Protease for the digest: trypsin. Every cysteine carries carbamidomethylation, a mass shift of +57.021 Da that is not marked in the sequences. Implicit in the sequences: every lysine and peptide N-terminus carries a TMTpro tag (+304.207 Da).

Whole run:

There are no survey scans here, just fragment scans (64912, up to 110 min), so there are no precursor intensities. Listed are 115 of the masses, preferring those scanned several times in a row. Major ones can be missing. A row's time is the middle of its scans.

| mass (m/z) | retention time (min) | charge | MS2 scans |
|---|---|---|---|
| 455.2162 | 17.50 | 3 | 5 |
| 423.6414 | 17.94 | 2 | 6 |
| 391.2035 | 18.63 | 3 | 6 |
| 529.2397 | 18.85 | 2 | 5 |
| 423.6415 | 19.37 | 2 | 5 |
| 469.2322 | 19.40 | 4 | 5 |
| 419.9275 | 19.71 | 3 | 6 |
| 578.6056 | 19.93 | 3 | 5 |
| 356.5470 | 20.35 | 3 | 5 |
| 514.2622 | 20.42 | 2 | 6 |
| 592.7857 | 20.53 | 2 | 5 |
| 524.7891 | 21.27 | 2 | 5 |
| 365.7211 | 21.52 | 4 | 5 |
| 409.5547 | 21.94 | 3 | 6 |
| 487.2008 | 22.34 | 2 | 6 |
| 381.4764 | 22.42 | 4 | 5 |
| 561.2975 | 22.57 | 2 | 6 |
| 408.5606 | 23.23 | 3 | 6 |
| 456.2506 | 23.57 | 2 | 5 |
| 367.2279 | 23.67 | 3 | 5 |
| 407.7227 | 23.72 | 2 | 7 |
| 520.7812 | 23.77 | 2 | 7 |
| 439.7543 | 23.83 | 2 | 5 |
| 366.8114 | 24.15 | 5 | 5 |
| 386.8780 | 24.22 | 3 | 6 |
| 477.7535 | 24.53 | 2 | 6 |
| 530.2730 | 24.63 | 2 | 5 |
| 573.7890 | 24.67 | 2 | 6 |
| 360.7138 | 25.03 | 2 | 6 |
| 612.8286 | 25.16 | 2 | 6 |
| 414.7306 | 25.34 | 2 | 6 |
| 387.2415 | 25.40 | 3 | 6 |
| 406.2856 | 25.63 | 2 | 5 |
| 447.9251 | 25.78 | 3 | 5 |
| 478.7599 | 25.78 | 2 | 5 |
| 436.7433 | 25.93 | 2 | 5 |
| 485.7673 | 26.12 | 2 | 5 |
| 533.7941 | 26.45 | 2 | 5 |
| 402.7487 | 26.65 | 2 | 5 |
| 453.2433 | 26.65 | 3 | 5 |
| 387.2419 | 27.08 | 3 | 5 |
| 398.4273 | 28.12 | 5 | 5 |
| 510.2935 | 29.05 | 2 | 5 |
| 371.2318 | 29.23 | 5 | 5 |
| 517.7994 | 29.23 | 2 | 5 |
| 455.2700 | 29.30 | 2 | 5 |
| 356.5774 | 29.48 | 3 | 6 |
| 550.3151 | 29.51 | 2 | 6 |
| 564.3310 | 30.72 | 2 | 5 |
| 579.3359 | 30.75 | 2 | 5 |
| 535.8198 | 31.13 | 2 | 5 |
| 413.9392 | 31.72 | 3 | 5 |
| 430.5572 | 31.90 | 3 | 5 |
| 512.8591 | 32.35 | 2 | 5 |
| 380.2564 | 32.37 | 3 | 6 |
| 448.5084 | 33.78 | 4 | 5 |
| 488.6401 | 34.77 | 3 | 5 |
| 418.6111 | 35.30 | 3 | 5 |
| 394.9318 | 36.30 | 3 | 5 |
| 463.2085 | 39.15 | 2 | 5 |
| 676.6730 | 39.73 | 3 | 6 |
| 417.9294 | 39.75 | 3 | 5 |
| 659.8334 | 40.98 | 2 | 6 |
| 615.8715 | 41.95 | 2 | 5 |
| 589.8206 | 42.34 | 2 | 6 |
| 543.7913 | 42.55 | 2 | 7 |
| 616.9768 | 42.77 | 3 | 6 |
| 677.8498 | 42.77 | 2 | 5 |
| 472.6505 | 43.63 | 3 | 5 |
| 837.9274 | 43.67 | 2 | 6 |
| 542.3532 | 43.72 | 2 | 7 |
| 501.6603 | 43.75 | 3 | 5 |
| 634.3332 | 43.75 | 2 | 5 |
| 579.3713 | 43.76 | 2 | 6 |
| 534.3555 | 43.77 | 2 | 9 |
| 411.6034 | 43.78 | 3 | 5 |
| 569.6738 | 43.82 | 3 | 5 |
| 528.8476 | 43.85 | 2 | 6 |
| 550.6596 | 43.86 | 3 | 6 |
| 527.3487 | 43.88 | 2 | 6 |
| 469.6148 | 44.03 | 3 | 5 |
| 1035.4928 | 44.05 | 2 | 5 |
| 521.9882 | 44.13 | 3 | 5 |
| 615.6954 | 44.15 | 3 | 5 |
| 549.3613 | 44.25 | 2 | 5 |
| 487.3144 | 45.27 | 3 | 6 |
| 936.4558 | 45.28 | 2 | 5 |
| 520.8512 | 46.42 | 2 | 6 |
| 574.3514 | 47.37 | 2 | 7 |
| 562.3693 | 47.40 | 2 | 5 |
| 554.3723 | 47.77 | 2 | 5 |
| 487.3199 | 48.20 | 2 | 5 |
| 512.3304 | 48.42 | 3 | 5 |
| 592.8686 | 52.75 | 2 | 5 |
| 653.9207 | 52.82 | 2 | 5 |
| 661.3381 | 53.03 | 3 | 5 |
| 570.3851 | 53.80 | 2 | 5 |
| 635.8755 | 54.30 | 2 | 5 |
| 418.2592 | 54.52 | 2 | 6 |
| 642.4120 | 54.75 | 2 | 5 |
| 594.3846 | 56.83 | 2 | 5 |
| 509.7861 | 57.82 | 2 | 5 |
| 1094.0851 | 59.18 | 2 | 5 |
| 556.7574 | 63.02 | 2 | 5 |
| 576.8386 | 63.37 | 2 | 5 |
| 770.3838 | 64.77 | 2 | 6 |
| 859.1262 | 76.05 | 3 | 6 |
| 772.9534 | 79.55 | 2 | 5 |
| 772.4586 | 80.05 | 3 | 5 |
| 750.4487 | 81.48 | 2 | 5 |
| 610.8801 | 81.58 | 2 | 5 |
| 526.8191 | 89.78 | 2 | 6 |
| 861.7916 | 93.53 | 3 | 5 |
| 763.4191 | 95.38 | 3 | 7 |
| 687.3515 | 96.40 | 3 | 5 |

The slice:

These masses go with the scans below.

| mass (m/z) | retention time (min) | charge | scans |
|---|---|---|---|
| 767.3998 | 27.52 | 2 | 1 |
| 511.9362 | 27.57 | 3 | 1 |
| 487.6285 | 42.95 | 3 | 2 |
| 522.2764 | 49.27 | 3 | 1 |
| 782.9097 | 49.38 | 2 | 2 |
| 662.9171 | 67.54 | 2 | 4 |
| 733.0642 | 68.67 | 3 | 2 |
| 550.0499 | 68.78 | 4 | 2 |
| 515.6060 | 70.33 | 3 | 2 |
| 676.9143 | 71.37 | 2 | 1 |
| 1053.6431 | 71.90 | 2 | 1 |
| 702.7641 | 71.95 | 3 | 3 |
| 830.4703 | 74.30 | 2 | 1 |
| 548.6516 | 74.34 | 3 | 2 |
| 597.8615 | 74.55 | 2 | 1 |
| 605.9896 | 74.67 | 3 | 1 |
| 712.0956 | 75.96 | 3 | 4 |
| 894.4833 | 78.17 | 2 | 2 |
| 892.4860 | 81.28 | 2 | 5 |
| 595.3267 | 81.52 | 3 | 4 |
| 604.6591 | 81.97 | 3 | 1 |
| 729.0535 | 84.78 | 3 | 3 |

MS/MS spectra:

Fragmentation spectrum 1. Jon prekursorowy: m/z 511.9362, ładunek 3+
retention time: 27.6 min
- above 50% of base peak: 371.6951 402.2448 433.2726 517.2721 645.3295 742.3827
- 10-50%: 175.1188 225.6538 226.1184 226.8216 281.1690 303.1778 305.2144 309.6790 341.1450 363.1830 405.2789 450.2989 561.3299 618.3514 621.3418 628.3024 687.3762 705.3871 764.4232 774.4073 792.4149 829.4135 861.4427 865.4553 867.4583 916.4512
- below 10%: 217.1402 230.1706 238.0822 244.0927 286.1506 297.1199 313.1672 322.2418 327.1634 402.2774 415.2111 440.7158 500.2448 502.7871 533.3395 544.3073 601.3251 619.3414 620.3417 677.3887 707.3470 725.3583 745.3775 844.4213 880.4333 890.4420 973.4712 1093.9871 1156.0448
First choice: QQGSSPQDVGAR 99%
Explained peaks:
y1 175.12
y3 303.18
y4 402.24
y5 517.27
y6 645.33
y7 742.38
y7²⁺ 371.70
y8 829.41
y8²⁺ 415.21
y9 916.45
y10 973.47
b1 433.27
b2 561.33
b3 618.35
b4 705.39
b5 792.41
y3-NH3 286.15
y5-NH3 500.24
y6-NH3 628.30
y7-NH3 725.36
y7-NH3²⁺ 363.18
b2-NH3 544.31
b3-NH3 601.33
b4-H2O 687.38
b5-H2O 774.41
a1 405.28
a2 533.34
a4 677.39
a5 764.42
int(PQ) 226.12
int(QD) 244.09
int(PQD) 341.15
whole tag 305.21

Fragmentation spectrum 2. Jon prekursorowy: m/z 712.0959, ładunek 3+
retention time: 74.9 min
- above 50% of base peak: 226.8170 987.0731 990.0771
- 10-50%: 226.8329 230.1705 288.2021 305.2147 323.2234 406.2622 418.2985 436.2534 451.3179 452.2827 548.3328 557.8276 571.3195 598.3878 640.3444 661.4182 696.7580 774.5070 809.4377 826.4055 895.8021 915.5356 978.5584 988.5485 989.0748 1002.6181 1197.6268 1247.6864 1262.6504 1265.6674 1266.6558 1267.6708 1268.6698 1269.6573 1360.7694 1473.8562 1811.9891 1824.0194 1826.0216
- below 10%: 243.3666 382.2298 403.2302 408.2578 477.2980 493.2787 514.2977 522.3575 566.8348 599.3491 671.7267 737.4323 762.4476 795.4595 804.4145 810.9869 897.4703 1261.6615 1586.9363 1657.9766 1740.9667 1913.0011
First choice: TAAILLDT(fo)KGPEIR 90%
Explained peaks:
y2 288.20
y4 514.30
y5 571.32
y7²⁺ 566.83
y8 1247.69
y9 1360.77
y10 1473.86
y10²⁺ 737.43
y11 1586.94
y12 1657.98
b1 406.26
b2 477.30
b3 548.33
b4 661.42
b5 774.51
b7 1002.62
b10²⁺ 810.99
y7-H2O²⁺ 557.83
b12-NH3²⁺ 915.54
whole tag 305.21

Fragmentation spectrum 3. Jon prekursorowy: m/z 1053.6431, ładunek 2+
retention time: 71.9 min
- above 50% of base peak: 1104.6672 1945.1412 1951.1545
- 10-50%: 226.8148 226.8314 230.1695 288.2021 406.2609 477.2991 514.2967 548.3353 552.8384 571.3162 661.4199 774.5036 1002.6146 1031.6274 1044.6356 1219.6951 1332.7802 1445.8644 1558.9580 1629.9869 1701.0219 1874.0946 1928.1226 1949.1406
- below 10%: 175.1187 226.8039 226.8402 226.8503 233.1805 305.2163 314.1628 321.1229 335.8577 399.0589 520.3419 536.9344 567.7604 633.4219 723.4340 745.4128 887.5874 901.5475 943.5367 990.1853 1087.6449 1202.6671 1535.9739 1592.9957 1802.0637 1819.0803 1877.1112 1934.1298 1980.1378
Compared with scan 2, the neutral mass is about 27.99 Da lighter. The peaks in common include scan 2's b2, b3, b4, b5, b7, y2, y4 and y5. Shifted by that mass, divided by the ion's charge: that scan's y7²⁺ to 552.84, y8 to 1219.70, y9 to 1332.78, y10 to 1445.86, y10²⁺ to 723.43.
First choice: TAAILLDTKGPEIR 99%
Explained peaks:
y1 175.12
y2 288.20
y4 514.30
y5 571.32
y7 1104.67
y7²⁺ 552.84
y8 1219.70
y9 1332.78
y10 1445.86
y10²⁺ 723.43
y11 1558.96
y12 1629.99
y13 1701.02
b1 406.26
b2 477.30
b3 548.34
b4 661.42
b5 774.50
b6 887.59
b7 1002.61
b9 1535.97
b10 1593.00
b12 1819.08
y7-NH3 1087.64
y8-NH3 1202.67
b12-NH3 1802.06
a3 520.34
a4 633.42
parent-H2O²⁺ 1044.64
whole tag 305.22

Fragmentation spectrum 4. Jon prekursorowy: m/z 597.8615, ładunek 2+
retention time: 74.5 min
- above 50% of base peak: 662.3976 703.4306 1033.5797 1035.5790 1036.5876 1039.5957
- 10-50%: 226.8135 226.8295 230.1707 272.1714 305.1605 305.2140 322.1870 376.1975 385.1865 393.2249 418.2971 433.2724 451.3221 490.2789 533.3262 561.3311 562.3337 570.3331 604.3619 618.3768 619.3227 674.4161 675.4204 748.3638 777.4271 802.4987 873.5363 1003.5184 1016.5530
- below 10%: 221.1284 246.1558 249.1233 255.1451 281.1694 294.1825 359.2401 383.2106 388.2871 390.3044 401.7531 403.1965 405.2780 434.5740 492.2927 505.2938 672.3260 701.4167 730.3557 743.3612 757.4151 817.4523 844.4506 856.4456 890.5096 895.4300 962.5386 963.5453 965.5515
First choice: LDAVVAFR 99%
Explained peaks:
y2 322.19
y3 393.22
y4 492.29
y6 662.40
y7 777.43
b1 418.30
b2 533.33
b3 604.36
b4 703.43
b5 802.50
b6 873.54
y2-NH3 305.16
y3-NH3 376.20
a1 390.30
whole tag 305.21
Probably co-isolated: AELM(ox)AVLAHAGMTR (3+, m/z 597.66): b2 505.29, b3 618.38, y6 672.33, y7 743.36, y8 856.45

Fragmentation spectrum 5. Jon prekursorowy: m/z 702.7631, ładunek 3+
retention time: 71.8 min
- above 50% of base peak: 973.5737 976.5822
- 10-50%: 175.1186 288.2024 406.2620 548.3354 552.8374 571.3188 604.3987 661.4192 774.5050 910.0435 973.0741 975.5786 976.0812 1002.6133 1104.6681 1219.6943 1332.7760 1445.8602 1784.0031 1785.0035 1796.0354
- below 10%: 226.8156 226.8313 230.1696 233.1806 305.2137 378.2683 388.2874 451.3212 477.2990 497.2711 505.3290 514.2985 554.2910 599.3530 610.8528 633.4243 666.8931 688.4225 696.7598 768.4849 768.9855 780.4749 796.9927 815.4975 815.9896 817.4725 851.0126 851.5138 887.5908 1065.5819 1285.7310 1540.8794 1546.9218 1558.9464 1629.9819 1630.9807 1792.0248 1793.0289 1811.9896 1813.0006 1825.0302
The same neutral mass as scan 3, in a different charge state and at about the same time. The peaks in common include scan 3's y5, y7, y7²⁺, y8, y9, y10, y11 and y12.
First choice: TAAILLDTKGPEIR 99%
Explained peaks:
y1 175.12
y2 288.20
y4 514.30
y5 571.32
y7 1104.67
y7²⁺ 552.84
y8 1219.69
y9 1332.78
y9²⁺ 666.89
y10 1445.86
y11 1558.95
y12 1629.98
y12²⁺ 815.50
y13²⁺ 851.01
b1 406.26
b2 477.30
b3 548.34
b4 661.42
b5 774.51
b6 887.59
b7 1002.61
b9²⁺ 768.48
b10²⁺ 796.99
b12²⁺ 910.04
y4-NH3 497.27
y5-NH3 554.29
a1 378.27
a4 633.42
parent-H2O³⁺ 696.76
whole tag 305.21
b9²⁺ M+1 768.99
y13²⁺ M+1 851.51
y12 M+1 1630.98

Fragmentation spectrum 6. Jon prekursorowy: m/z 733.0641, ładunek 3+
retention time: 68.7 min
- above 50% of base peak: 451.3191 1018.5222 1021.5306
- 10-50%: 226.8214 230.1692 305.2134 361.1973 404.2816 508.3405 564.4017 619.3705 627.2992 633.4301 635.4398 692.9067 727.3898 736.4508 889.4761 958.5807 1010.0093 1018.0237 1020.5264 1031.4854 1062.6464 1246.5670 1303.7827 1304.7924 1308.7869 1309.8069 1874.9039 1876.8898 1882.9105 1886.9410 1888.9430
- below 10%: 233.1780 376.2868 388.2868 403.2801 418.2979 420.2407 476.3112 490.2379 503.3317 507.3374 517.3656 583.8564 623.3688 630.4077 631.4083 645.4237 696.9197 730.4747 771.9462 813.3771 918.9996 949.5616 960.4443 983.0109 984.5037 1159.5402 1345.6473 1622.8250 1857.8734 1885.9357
First choice: DKVSQAFWHEWR 99%
Explained peaks:
y2 361.20
y3 490.24
y4 627.30
y5 813.38
y6 960.44
y7 1031.49
y8 1159.54
y9 1246.57
y10 1345.65
y11²⁺ 889.48
b1 420.24
b3²⁺ 476.31
b5²⁺ 583.86
b6²⁺ 619.37
b7²⁺ 692.91
b10²⁺ 919.00
parent-NH3³⁺ 727.39
whole tag 305.21

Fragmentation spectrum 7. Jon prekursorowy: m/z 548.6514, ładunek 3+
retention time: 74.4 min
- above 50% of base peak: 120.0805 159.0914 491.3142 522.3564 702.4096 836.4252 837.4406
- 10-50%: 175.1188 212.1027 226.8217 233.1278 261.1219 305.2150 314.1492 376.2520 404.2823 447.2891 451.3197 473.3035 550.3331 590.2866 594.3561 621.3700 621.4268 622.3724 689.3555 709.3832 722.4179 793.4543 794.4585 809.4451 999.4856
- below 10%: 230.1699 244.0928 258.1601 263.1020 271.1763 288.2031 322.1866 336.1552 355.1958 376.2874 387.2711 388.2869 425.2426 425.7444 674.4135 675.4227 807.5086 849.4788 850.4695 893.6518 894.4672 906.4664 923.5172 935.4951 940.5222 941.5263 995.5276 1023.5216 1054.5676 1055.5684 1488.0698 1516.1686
First choice: AAFDQWVAK 99%
Explained peaks:
y1 451.32
y2 522.36
y3 621.43
y4 807.51
b1 376.25
b2 447.29
b3 594.36
b4 709.38
b5 837.44
b6 1023.52
a5 809.45
a6 995.53
int(DQ) 244.09
int(FD) 263.10
F immonium 120.08
W immonium 159.09
whole tag 305.22

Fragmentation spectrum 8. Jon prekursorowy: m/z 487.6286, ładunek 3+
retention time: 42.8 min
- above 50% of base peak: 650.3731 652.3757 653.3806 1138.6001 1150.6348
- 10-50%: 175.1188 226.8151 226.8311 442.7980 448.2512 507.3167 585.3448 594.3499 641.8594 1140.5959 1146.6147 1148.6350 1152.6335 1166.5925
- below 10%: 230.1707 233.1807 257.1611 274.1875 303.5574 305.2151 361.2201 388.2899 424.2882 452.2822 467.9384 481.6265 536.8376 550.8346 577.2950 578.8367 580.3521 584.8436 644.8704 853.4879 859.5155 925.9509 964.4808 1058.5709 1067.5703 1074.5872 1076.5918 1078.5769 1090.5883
First choice: FKESSVR 99%
Explained peaks:
y1 175.12
y2 274.19
y3 361.22
y4 448.25
y5 577.30
b1 452.28
b2²⁺ 442.80
b3²⁺ 507.32
b4²⁺ 550.83
b5²⁺ 594.35
y2-NH3 257.16
b5-H2O²⁺ 585.34
a1 424.29
parent-H2O³⁺ 481.63
whole tag 305.22

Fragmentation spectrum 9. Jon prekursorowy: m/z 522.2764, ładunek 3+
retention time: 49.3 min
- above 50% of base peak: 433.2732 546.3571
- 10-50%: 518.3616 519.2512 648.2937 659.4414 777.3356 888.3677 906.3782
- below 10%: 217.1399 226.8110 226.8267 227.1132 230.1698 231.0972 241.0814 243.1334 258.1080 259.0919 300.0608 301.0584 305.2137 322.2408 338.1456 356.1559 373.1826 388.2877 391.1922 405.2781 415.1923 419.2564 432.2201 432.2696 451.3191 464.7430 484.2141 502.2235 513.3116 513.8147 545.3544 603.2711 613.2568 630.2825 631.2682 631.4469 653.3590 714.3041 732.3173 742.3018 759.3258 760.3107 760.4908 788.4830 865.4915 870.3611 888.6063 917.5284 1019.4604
First choice: QLLEEESREQ 99%
Explained peaks:
y3 432.22
y4 519.25
y5 648.29
y6 777.34
y7 906.38
y8 1019.46
b1 433.27
b2 546.36
b3 659.44
b4 788.48
b5 917.53
y2-H2O 258.11
y2-NH3 259.09
y3-NH3 415.19
y4-NH3 502.22
y5-H2O 630.28
y5-NH3 631.27
y6-H2O 759.33
y6-NH3 760.31
y7-H2O 888.37
a1 405.28
a2 518.36
a3 631.45
a4 760.49
int(LE) 243.13
int(ESR) 373.18
whole tag 305.21

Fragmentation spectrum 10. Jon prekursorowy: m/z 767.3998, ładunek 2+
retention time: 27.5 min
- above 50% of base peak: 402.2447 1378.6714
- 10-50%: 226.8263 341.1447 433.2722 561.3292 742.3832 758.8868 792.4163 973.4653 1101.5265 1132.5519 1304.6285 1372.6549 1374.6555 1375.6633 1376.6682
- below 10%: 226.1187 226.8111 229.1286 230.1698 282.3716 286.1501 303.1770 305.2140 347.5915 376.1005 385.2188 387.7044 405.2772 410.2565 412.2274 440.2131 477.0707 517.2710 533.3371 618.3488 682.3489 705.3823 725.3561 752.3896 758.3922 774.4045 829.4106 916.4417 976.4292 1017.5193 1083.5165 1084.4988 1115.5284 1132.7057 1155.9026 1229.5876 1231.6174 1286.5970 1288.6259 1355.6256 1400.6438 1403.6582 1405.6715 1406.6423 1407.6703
The same neutral mass as scan 1, at another charge and at about the same time. The peaks in common include that scan's b5, y3, y4, y5, y7, y8, y9 and y10.
First choice: QQGSSPQDVGAR 99%
Explained peaks:
y3 303.18
y4 402.24
y5 517.27
y7 742.38
y8 829.41
y9 916.44
y10 973.47
y11 1101.53
b1 433.27
b2 561.33
b3 618.35
b4 705.38
b5 792.42
b7 1017.52
b8 1132.55
b9 1231.62
b10 1288.63
y2-NH3 229.13
y3-NH3 286.15
y4-NH3 385.22
y7-NH3 725.36
y11-H2O 1083.52
y11-NH3 1084.50
b5-H2O 774.40
b8-NH3 1115.53
a1 405.28
a2 533.34
parent-H2O²⁺ 758.39
parent-NH3²⁺ 758.89
int(PQ) 226.12
int(PQD) 341.14
int(PQDV) 440.21
whole tag 305.21

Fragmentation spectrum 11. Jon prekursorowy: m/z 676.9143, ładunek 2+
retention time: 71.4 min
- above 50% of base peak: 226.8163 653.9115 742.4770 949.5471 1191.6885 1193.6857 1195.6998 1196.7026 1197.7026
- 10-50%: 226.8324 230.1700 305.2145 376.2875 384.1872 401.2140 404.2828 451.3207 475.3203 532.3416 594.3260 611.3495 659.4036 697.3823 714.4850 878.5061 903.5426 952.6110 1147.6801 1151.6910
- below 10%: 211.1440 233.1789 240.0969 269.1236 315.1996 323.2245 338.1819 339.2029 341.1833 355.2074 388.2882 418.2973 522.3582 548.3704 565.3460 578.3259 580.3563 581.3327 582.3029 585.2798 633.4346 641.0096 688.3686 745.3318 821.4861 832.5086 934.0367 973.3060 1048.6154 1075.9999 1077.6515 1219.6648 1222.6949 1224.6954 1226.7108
First choice: VAGPIPLPT(fo)R 85%
Explained peaks:
y3 401.21
y5 611.35
y7 821.49
y8 878.51
y9 949.55
b1 404.28
b2 475.32
b3 532.34
b5 742.48
b7 952.61
y3-NH3 384.19
y5-NH3 594.33
a1 376.29
a5 714.49
int(AGPI) 339.20
whole tag 305.21

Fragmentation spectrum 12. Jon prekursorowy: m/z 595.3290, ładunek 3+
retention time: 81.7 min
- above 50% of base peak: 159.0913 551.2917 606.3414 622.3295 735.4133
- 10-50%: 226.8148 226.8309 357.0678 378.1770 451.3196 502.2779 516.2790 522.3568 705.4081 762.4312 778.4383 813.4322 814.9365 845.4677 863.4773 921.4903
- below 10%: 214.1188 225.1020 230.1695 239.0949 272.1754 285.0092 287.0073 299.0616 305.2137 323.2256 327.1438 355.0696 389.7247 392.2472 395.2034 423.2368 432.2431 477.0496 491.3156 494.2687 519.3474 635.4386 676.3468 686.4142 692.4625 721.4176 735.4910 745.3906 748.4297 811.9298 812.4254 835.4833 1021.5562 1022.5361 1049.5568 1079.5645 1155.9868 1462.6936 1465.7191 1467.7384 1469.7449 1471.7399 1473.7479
First choice: SVDVGTWIAGVGYR 99%
Explained peaks:
y3 395.20
y4 494.27
y5 551.29
y6 622.33
y7 735.41
y8 921.49
y9 1022.54
y10 1079.56
b1 392.25
b2 491.32
b3 606.34
b4 705.41
b5 762.43
b6 863.48
b7 1049.56
y3-NH3 378.18
b6-H2O 845.47
a6 835.48
a7 1021.56
int(GVG) 214.12
W immonium 159.09
whole tag 305.21

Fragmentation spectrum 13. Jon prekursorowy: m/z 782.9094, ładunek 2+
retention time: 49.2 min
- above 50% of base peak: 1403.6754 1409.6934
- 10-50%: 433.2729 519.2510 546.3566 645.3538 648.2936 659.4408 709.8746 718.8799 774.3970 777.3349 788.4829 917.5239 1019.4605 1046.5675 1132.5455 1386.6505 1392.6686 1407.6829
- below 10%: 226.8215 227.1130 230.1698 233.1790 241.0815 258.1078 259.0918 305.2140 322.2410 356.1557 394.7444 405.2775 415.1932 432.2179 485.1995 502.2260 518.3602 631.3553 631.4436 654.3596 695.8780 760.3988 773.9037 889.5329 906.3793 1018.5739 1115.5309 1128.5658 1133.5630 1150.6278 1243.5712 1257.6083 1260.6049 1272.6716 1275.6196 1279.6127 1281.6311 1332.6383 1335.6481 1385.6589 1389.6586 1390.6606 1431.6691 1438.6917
The same neutral mass as scan 9, in a different charge state and at about the same time. Recurring here: that scan's b4, b5, y3, y4, y5, y6, y7 and y8.
First choice: QLLEEESREQ 99%
Explained peaks:
y3 432.22
y4 519.25
y5 648.29
y6 777.33
y7 906.38
y8 1019.46
y9 1132.55
b1 433.27
b2 546.36
b3 659.44
b4 788.48
b5 917.52
b6 1046.57
b8²⁺ 645.35
b9²⁺ 709.87
y2-H2O 258.11
y2-NH3 259.09
y3-NH3 415.19
y4-NH3 502.23
b8-NH3 1272.67
a1 405.28
a2 518.36
a3 631.44
a5 889.53
a6 1018.57
parent-H2O²⁺ 773.90
parent-NH3²⁺ 774.40
whole tag 305.21

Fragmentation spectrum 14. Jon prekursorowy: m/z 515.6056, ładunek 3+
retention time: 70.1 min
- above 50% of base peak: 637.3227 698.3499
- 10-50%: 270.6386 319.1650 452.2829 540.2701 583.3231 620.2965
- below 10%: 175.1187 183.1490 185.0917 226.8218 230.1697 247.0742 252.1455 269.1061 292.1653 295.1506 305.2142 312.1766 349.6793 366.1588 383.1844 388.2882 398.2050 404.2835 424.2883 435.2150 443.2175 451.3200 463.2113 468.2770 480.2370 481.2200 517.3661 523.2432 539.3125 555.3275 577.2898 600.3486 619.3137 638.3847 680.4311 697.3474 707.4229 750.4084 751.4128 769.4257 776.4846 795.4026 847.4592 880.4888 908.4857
First choice: FMDPLPPMHR 99%
Explained peaks:
y1 175.12
y2 312.18
y3 443.22
y4 540.27
y4²⁺ 270.64
y5 637.32
y5²⁺ 319.17
y6 750.41
y7 847.46
b1 452.28
b2 583.32
b3 698.35
b4 795.40
b5 908.49
y2-NH3 295.15
y4-NH3 523.24
y5-NH3 620.30
a1 424.29
a2 555.33
a5 880.49
int(MD) 247.07
int(MH) 269.11
int(PMH) 366.16
int(PPMH) 463.21
whole tag 305.21

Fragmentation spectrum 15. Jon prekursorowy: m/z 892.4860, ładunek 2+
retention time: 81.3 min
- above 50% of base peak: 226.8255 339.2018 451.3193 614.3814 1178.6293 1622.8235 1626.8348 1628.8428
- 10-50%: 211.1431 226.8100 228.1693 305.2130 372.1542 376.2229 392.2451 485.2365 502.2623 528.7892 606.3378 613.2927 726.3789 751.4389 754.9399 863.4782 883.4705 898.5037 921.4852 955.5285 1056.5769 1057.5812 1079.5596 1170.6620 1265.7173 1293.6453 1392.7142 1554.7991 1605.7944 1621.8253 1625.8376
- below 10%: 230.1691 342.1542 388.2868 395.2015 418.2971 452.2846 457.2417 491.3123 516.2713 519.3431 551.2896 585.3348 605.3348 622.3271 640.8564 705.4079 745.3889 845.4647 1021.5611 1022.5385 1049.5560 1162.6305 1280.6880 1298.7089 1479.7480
Same neutral mass as scan 12, at another charge and at about the same time. Recurring here: that scan's b6, b7, y3, y5, y6, y8, y9 and y10.
First choice: SVDVGTWIAGVGYR 99%
Explained peaks:
y3 395.20
y5 551.29
y6 622.33
y8 921.49
y9 1022.54
y10 1079.56
y11 1178.63
y12 1293.65
y13 1392.71
b1 392.25
b2 491.31
b3 606.34
b4 705.41
b6 863.48
b7 1049.56
b8 1162.63
b6-H2O 845.46
a7 1021.56
parent-H2O²⁺ 883.47
whole tag 305.21

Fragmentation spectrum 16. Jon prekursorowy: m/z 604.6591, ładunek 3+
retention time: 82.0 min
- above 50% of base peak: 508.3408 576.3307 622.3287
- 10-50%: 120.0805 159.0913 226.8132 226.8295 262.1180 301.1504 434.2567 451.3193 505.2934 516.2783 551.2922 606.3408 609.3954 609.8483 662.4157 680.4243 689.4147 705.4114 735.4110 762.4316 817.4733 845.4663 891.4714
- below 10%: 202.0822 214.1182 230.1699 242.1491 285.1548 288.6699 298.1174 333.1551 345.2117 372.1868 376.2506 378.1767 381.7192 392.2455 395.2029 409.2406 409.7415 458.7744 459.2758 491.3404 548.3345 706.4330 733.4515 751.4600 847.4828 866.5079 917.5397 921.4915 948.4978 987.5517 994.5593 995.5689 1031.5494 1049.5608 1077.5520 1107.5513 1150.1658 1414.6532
Relative to scan 12, the neutral mass is about 27.99 Da heavier. Recurring here: scan 12's b3, b4, b5, y3, y5, y6, y7 and y8. Shifted by that mass: scan 12's b6 to 891.47, b7 to 1077.55, y10 to 1107.55.
First choice: SVDVGT(fo)WIAGVGYR 90%
Explained peaks:
y3 395.20
y5 551.29
y6 622.33
y7 735.41
y8 921.49
y10 1107.55
b1 392.25
b3 606.34
b4 705.41
b5 762.43
b6 891.47
b7 1077.55
y3-NH3 378.18
a7 1049.56
int(GVG) 214.12
int(IAG) 242.15
int(AGVG) 285.15
W immonium 159.09

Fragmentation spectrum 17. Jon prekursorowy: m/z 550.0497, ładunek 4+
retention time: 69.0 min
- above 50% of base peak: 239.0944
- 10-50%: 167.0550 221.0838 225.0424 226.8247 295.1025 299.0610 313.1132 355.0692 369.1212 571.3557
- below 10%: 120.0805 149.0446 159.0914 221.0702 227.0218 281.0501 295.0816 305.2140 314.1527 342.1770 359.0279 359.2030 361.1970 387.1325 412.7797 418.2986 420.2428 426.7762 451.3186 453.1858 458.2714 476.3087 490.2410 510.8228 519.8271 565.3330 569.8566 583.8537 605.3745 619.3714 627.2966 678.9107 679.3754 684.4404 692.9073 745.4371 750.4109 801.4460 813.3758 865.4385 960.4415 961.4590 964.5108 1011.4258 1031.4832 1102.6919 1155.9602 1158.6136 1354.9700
The same neutral mass as scan 6, in a different charge state and at about the same time. Recurring here: that scan's b6²⁺, b7²⁺, y2, y3, y4, y5, y6 and y7.
First choice: DKVSQAFWHEWR 90%
Explained peaks:
y2 361.20
y3 490.24
y4 627.30
y4²⁺ 314.15
y5 813.38
y6 960.44
y7 1031.48
b1 420.24
b2²⁺ 426.78
b3²⁺ 476.31
b4²⁺ 519.83
b5²⁺ 583.85
b6²⁺ 619.37
b7²⁺ 692.91
b4-H2O²⁺ 510.82
F immonium 120.08
W immonium 159.09
whole tag 305.21

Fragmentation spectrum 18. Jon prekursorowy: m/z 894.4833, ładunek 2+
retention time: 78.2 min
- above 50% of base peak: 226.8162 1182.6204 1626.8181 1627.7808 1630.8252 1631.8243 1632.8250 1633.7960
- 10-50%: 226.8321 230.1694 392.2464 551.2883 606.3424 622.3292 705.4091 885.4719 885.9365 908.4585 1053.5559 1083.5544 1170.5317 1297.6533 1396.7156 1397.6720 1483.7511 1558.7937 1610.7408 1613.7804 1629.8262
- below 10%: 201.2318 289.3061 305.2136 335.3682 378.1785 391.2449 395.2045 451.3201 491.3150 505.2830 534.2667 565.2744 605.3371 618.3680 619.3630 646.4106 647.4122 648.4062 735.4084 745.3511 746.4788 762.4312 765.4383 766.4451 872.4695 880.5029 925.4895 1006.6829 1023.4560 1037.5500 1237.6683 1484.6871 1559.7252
Against scan 12, the neutral mass is about 3.99 Da heavier. Recurring here: scan 12's b2, b3, b4, b5, y3, y5, y6 and y7. Shifted by that mass: that scan's b7 to 1053.56, y8 to 925.49, y10 to 1083.55.
First choice: SVDVGTW(kyn)IAGVGYR 90%
Explained peaks:
y3 395.20
y5 551.29
y6 622.33
y7 735.41
y8 925.49
y10 1083.55
y11 1182.62
y12 1297.65
y13 1396.72
b1 392.25
b2 491.32
b3 606.34
b4 705.41
b5 762.43
b7 1053.56
b9 1237.67
y3-NH3 378.18
y5-NH3 534.27
y8-NH3 908.46
parent-H2O²⁺ 885.47
whole tag 305.21

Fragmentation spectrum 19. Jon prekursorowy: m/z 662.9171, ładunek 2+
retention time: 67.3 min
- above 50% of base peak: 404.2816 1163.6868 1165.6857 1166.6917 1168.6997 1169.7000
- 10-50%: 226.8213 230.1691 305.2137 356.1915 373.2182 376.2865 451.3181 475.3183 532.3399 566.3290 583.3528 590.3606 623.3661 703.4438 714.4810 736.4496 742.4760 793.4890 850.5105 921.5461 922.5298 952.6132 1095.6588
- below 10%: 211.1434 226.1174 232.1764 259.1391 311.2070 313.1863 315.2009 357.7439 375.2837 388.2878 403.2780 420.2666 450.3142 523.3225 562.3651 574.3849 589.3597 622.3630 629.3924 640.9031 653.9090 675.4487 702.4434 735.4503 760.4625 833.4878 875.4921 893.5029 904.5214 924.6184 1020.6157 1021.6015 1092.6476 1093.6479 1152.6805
Compared with scan 11, this peptide measures about 27.99 Da lighter. Recurring here: that scan's b1, b2, b3, b5 and b7. Shifted by that mass: that scan's y3 to 373.22, y5 to 583.35, y7 to 793.49, y8 to 850.51, y9 to 921.55.
First choice: VAGPIPLPTR 99%
Explained peaks:
y3 373.22
y5 583.35
y7 793.49
y8 850.51
y9 921.55
b1 404.28
b2 475.32
b3 532.34
b4 629.39
b5 742.48
b7 952.61
y2-NH3 259.14
y3-NH3 356.19
y5-NH3 566.33
y8-NH3 833.49
y9-NH3 904.52
a1 376.29
a5 714.48
a7 924.62
parent-H2O²⁺ 653.91
int(AGP) 226.12
whole tag 305.21

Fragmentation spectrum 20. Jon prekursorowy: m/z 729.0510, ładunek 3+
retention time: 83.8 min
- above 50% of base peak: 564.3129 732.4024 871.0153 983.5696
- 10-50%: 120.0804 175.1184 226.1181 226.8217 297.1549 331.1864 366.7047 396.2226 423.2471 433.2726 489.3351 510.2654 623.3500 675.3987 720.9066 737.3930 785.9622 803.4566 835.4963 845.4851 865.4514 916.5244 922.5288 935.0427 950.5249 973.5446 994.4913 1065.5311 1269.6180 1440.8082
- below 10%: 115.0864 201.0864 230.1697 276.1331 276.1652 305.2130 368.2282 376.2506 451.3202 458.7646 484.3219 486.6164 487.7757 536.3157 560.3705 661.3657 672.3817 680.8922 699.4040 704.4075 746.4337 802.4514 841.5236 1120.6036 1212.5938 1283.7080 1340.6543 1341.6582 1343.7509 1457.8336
First choice: QMPALAGFAEQNISFTR 99%
Explained peaks:
y1 175.12
y2 276.17
y4 510.27
y5 623.35
y6 737.39
y7 865.45
y8 994.49
y9 1065.53
y10 1212.59
y11 1269.62
y12 1340.65
b1 433.27
b2 564.31
b3 661.37
b4 732.40
b5 845.49
b6 916.52
b7 973.54
b8 1120.60
a2 536.32
a4 704.41
int(AE) 201.09
int(AGF) 276.13
F immonium 120.08
whole tag 305.21
y12 M+1 1341.66
Probably co-isolated: ALADAGFPQAVIPPHERPFIPVLR (4+, m/z 729.67): y4 484.32, b2 489.34, b3 560.37, b4 675.40, b5 746.43, b6 803.46, y7 841.52, b7 950.52, y12 1457.83

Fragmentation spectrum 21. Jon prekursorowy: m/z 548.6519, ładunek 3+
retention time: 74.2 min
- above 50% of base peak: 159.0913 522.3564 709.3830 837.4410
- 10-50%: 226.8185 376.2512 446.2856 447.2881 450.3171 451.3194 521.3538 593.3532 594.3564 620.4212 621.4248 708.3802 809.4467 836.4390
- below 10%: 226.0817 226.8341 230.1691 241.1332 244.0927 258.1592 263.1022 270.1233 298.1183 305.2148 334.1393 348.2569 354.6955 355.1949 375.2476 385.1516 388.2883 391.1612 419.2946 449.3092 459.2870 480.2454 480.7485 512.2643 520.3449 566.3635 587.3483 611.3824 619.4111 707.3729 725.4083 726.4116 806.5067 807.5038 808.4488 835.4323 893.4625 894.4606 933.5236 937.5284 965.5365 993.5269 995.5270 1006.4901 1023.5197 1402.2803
Same precursor as scan 7 and at about the same time. Recurring here: scan 7's b3, b4, b5, b6, y1, y2, y3 and y4.
First choice: AAFDQWVAK 99%
Explained peaks:
y1 451.32
y2 522.36
y3 621.42
y4 807.50
b1 376.25
b2 447.29
b3 594.36
b4 709.38
b5 837.44
b6 1023.52
b6-NH3 1006.49
a1 348.26
a2 419.29
a3 566.36
a5 809.45
a6 995.53
int(DQ) 244.09
int(FD) 263.10
int(AFD) 334.14
int(FDQ) 391.16
W immonium 159.09
whole tag 305.21

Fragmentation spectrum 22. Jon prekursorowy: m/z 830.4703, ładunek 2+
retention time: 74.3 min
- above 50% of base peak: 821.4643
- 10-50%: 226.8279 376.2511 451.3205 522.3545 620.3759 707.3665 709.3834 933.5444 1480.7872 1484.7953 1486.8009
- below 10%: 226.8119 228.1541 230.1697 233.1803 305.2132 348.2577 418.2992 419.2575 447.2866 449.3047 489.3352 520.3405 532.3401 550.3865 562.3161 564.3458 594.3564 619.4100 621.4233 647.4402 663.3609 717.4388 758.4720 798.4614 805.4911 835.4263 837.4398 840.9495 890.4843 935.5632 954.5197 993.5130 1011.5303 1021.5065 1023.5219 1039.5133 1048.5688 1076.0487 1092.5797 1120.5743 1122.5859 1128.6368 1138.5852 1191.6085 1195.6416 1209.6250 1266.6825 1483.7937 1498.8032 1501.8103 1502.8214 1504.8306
Against scan 21, the neutral mass is about 15.99 Da heavier. The peaks in common include scan 21's b1, b2, b3, b4, b5, y1, y2 and y3. Moved by the same mass: that scan's b6 to 1039.51.
First choice: AAFDQW(ox)VAK 90%
Explained peaks:
y1 451.32
y2 522.35
y3 621.42
b1 376.25
b2 447.29
b3 594.36
b4 709.38
b5 837.44
b6 1039.51
b7 1138.59
b8 1209.63
y4-H2O 805.49
y6-H2O 1048.57
y7-H2O 1195.64
y8-H2O 1266.68
b6-H2O 1021.51
b7-H2O 1120.57
b8-H2O 1191.61
a1 348.26
parent-H2O²⁺ 821.46
whole tag 305.21

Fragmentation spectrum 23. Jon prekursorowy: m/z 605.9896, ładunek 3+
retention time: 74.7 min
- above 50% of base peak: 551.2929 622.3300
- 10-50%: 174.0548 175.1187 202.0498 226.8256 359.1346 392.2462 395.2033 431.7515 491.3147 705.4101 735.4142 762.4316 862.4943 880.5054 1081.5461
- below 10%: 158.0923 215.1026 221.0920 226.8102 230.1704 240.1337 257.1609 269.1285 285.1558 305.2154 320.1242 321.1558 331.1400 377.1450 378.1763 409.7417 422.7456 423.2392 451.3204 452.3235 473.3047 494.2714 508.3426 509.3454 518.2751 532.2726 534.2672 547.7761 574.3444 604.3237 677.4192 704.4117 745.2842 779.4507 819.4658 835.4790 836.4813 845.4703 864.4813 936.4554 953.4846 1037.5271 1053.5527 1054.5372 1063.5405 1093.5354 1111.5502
Compared with scan 12, this peptide measures about 31.98 Da heavier. Recurring here: scan 12's b2, b4, b5, y3, y4, y5, y6 and y7. Moved by the same mass: scan 12's b7 to 1081.55, y8 to 953.48, y9 to 1054.54, y10 to 1111.55.
First choice: SVDVGTW(diox)IAGVGYR 90%
Explained peaks:
y1 175.12
y3 395.20
y4 494.27
y5 551.29
y6 622.33
y7 735.41
y8 953.48
y9 1054.54
y10 1111.55
b1 392.25
b2 491.31
b4 705.41
b5 762.43
b7 1081.55
y1-NH3 158.09
y2-NH3 321.16
y3-NH3 378.18
y5-NH3 534.27
y8-NH3 936.46
y10-H2O 1093.54
b2-H2O 473.30
b6-H2O 845.47
b7-H2O 1063.54
a4 677.42
a7 1053.55
int(VD) 215.10
int(GY) 221.09
int(AGVG) 285.16
int(TW(diox)) 320.12
int(GTW(diox)-H2O) 359.13
int(GTW(diox)) 377.15
whole tag 305.22

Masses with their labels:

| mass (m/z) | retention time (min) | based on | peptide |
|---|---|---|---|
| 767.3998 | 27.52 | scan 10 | QQGSSPQDVGAR |
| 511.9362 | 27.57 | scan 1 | QQGSSPQDVGAR |
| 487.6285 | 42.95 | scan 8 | FKESSVR |
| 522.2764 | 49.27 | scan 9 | QLLEEESREQ |
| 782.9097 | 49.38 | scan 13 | QLLEEESREQ |
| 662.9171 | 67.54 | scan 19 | VAGPIPLPTR |
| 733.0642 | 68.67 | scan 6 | DKVSQAFWHEWR |
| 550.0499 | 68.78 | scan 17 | DKVSQAFWHEWR |
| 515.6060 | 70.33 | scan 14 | FMDPLPPMHR |
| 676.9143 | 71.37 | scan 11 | VAGPIPLPT(fo)R |
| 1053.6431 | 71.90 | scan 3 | TAAILLDTKGPEIR |
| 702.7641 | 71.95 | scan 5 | TAAILLDTKGPEIR |
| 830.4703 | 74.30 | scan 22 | AAFDQW(ox)VAK |
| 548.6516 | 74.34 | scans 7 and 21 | AAFDQWVAK |
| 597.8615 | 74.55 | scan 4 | LDAVVAFR |
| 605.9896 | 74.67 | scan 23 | SVDVGTW(diox)IAGVGYR |
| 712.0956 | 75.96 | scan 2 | TAAILLDT(fo)KGPEIR |
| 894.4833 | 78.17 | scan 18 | SVDVGTW(kyn)IAGVGYR |
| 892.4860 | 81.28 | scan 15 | SVDVGTWIAGVGYR |
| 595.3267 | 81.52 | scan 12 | SVDVGTWIAGVGYR |
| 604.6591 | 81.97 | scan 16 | SVDVGT(fo)WIAGVGYR |
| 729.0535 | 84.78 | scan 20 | QMPALAGFAEQNISFTR |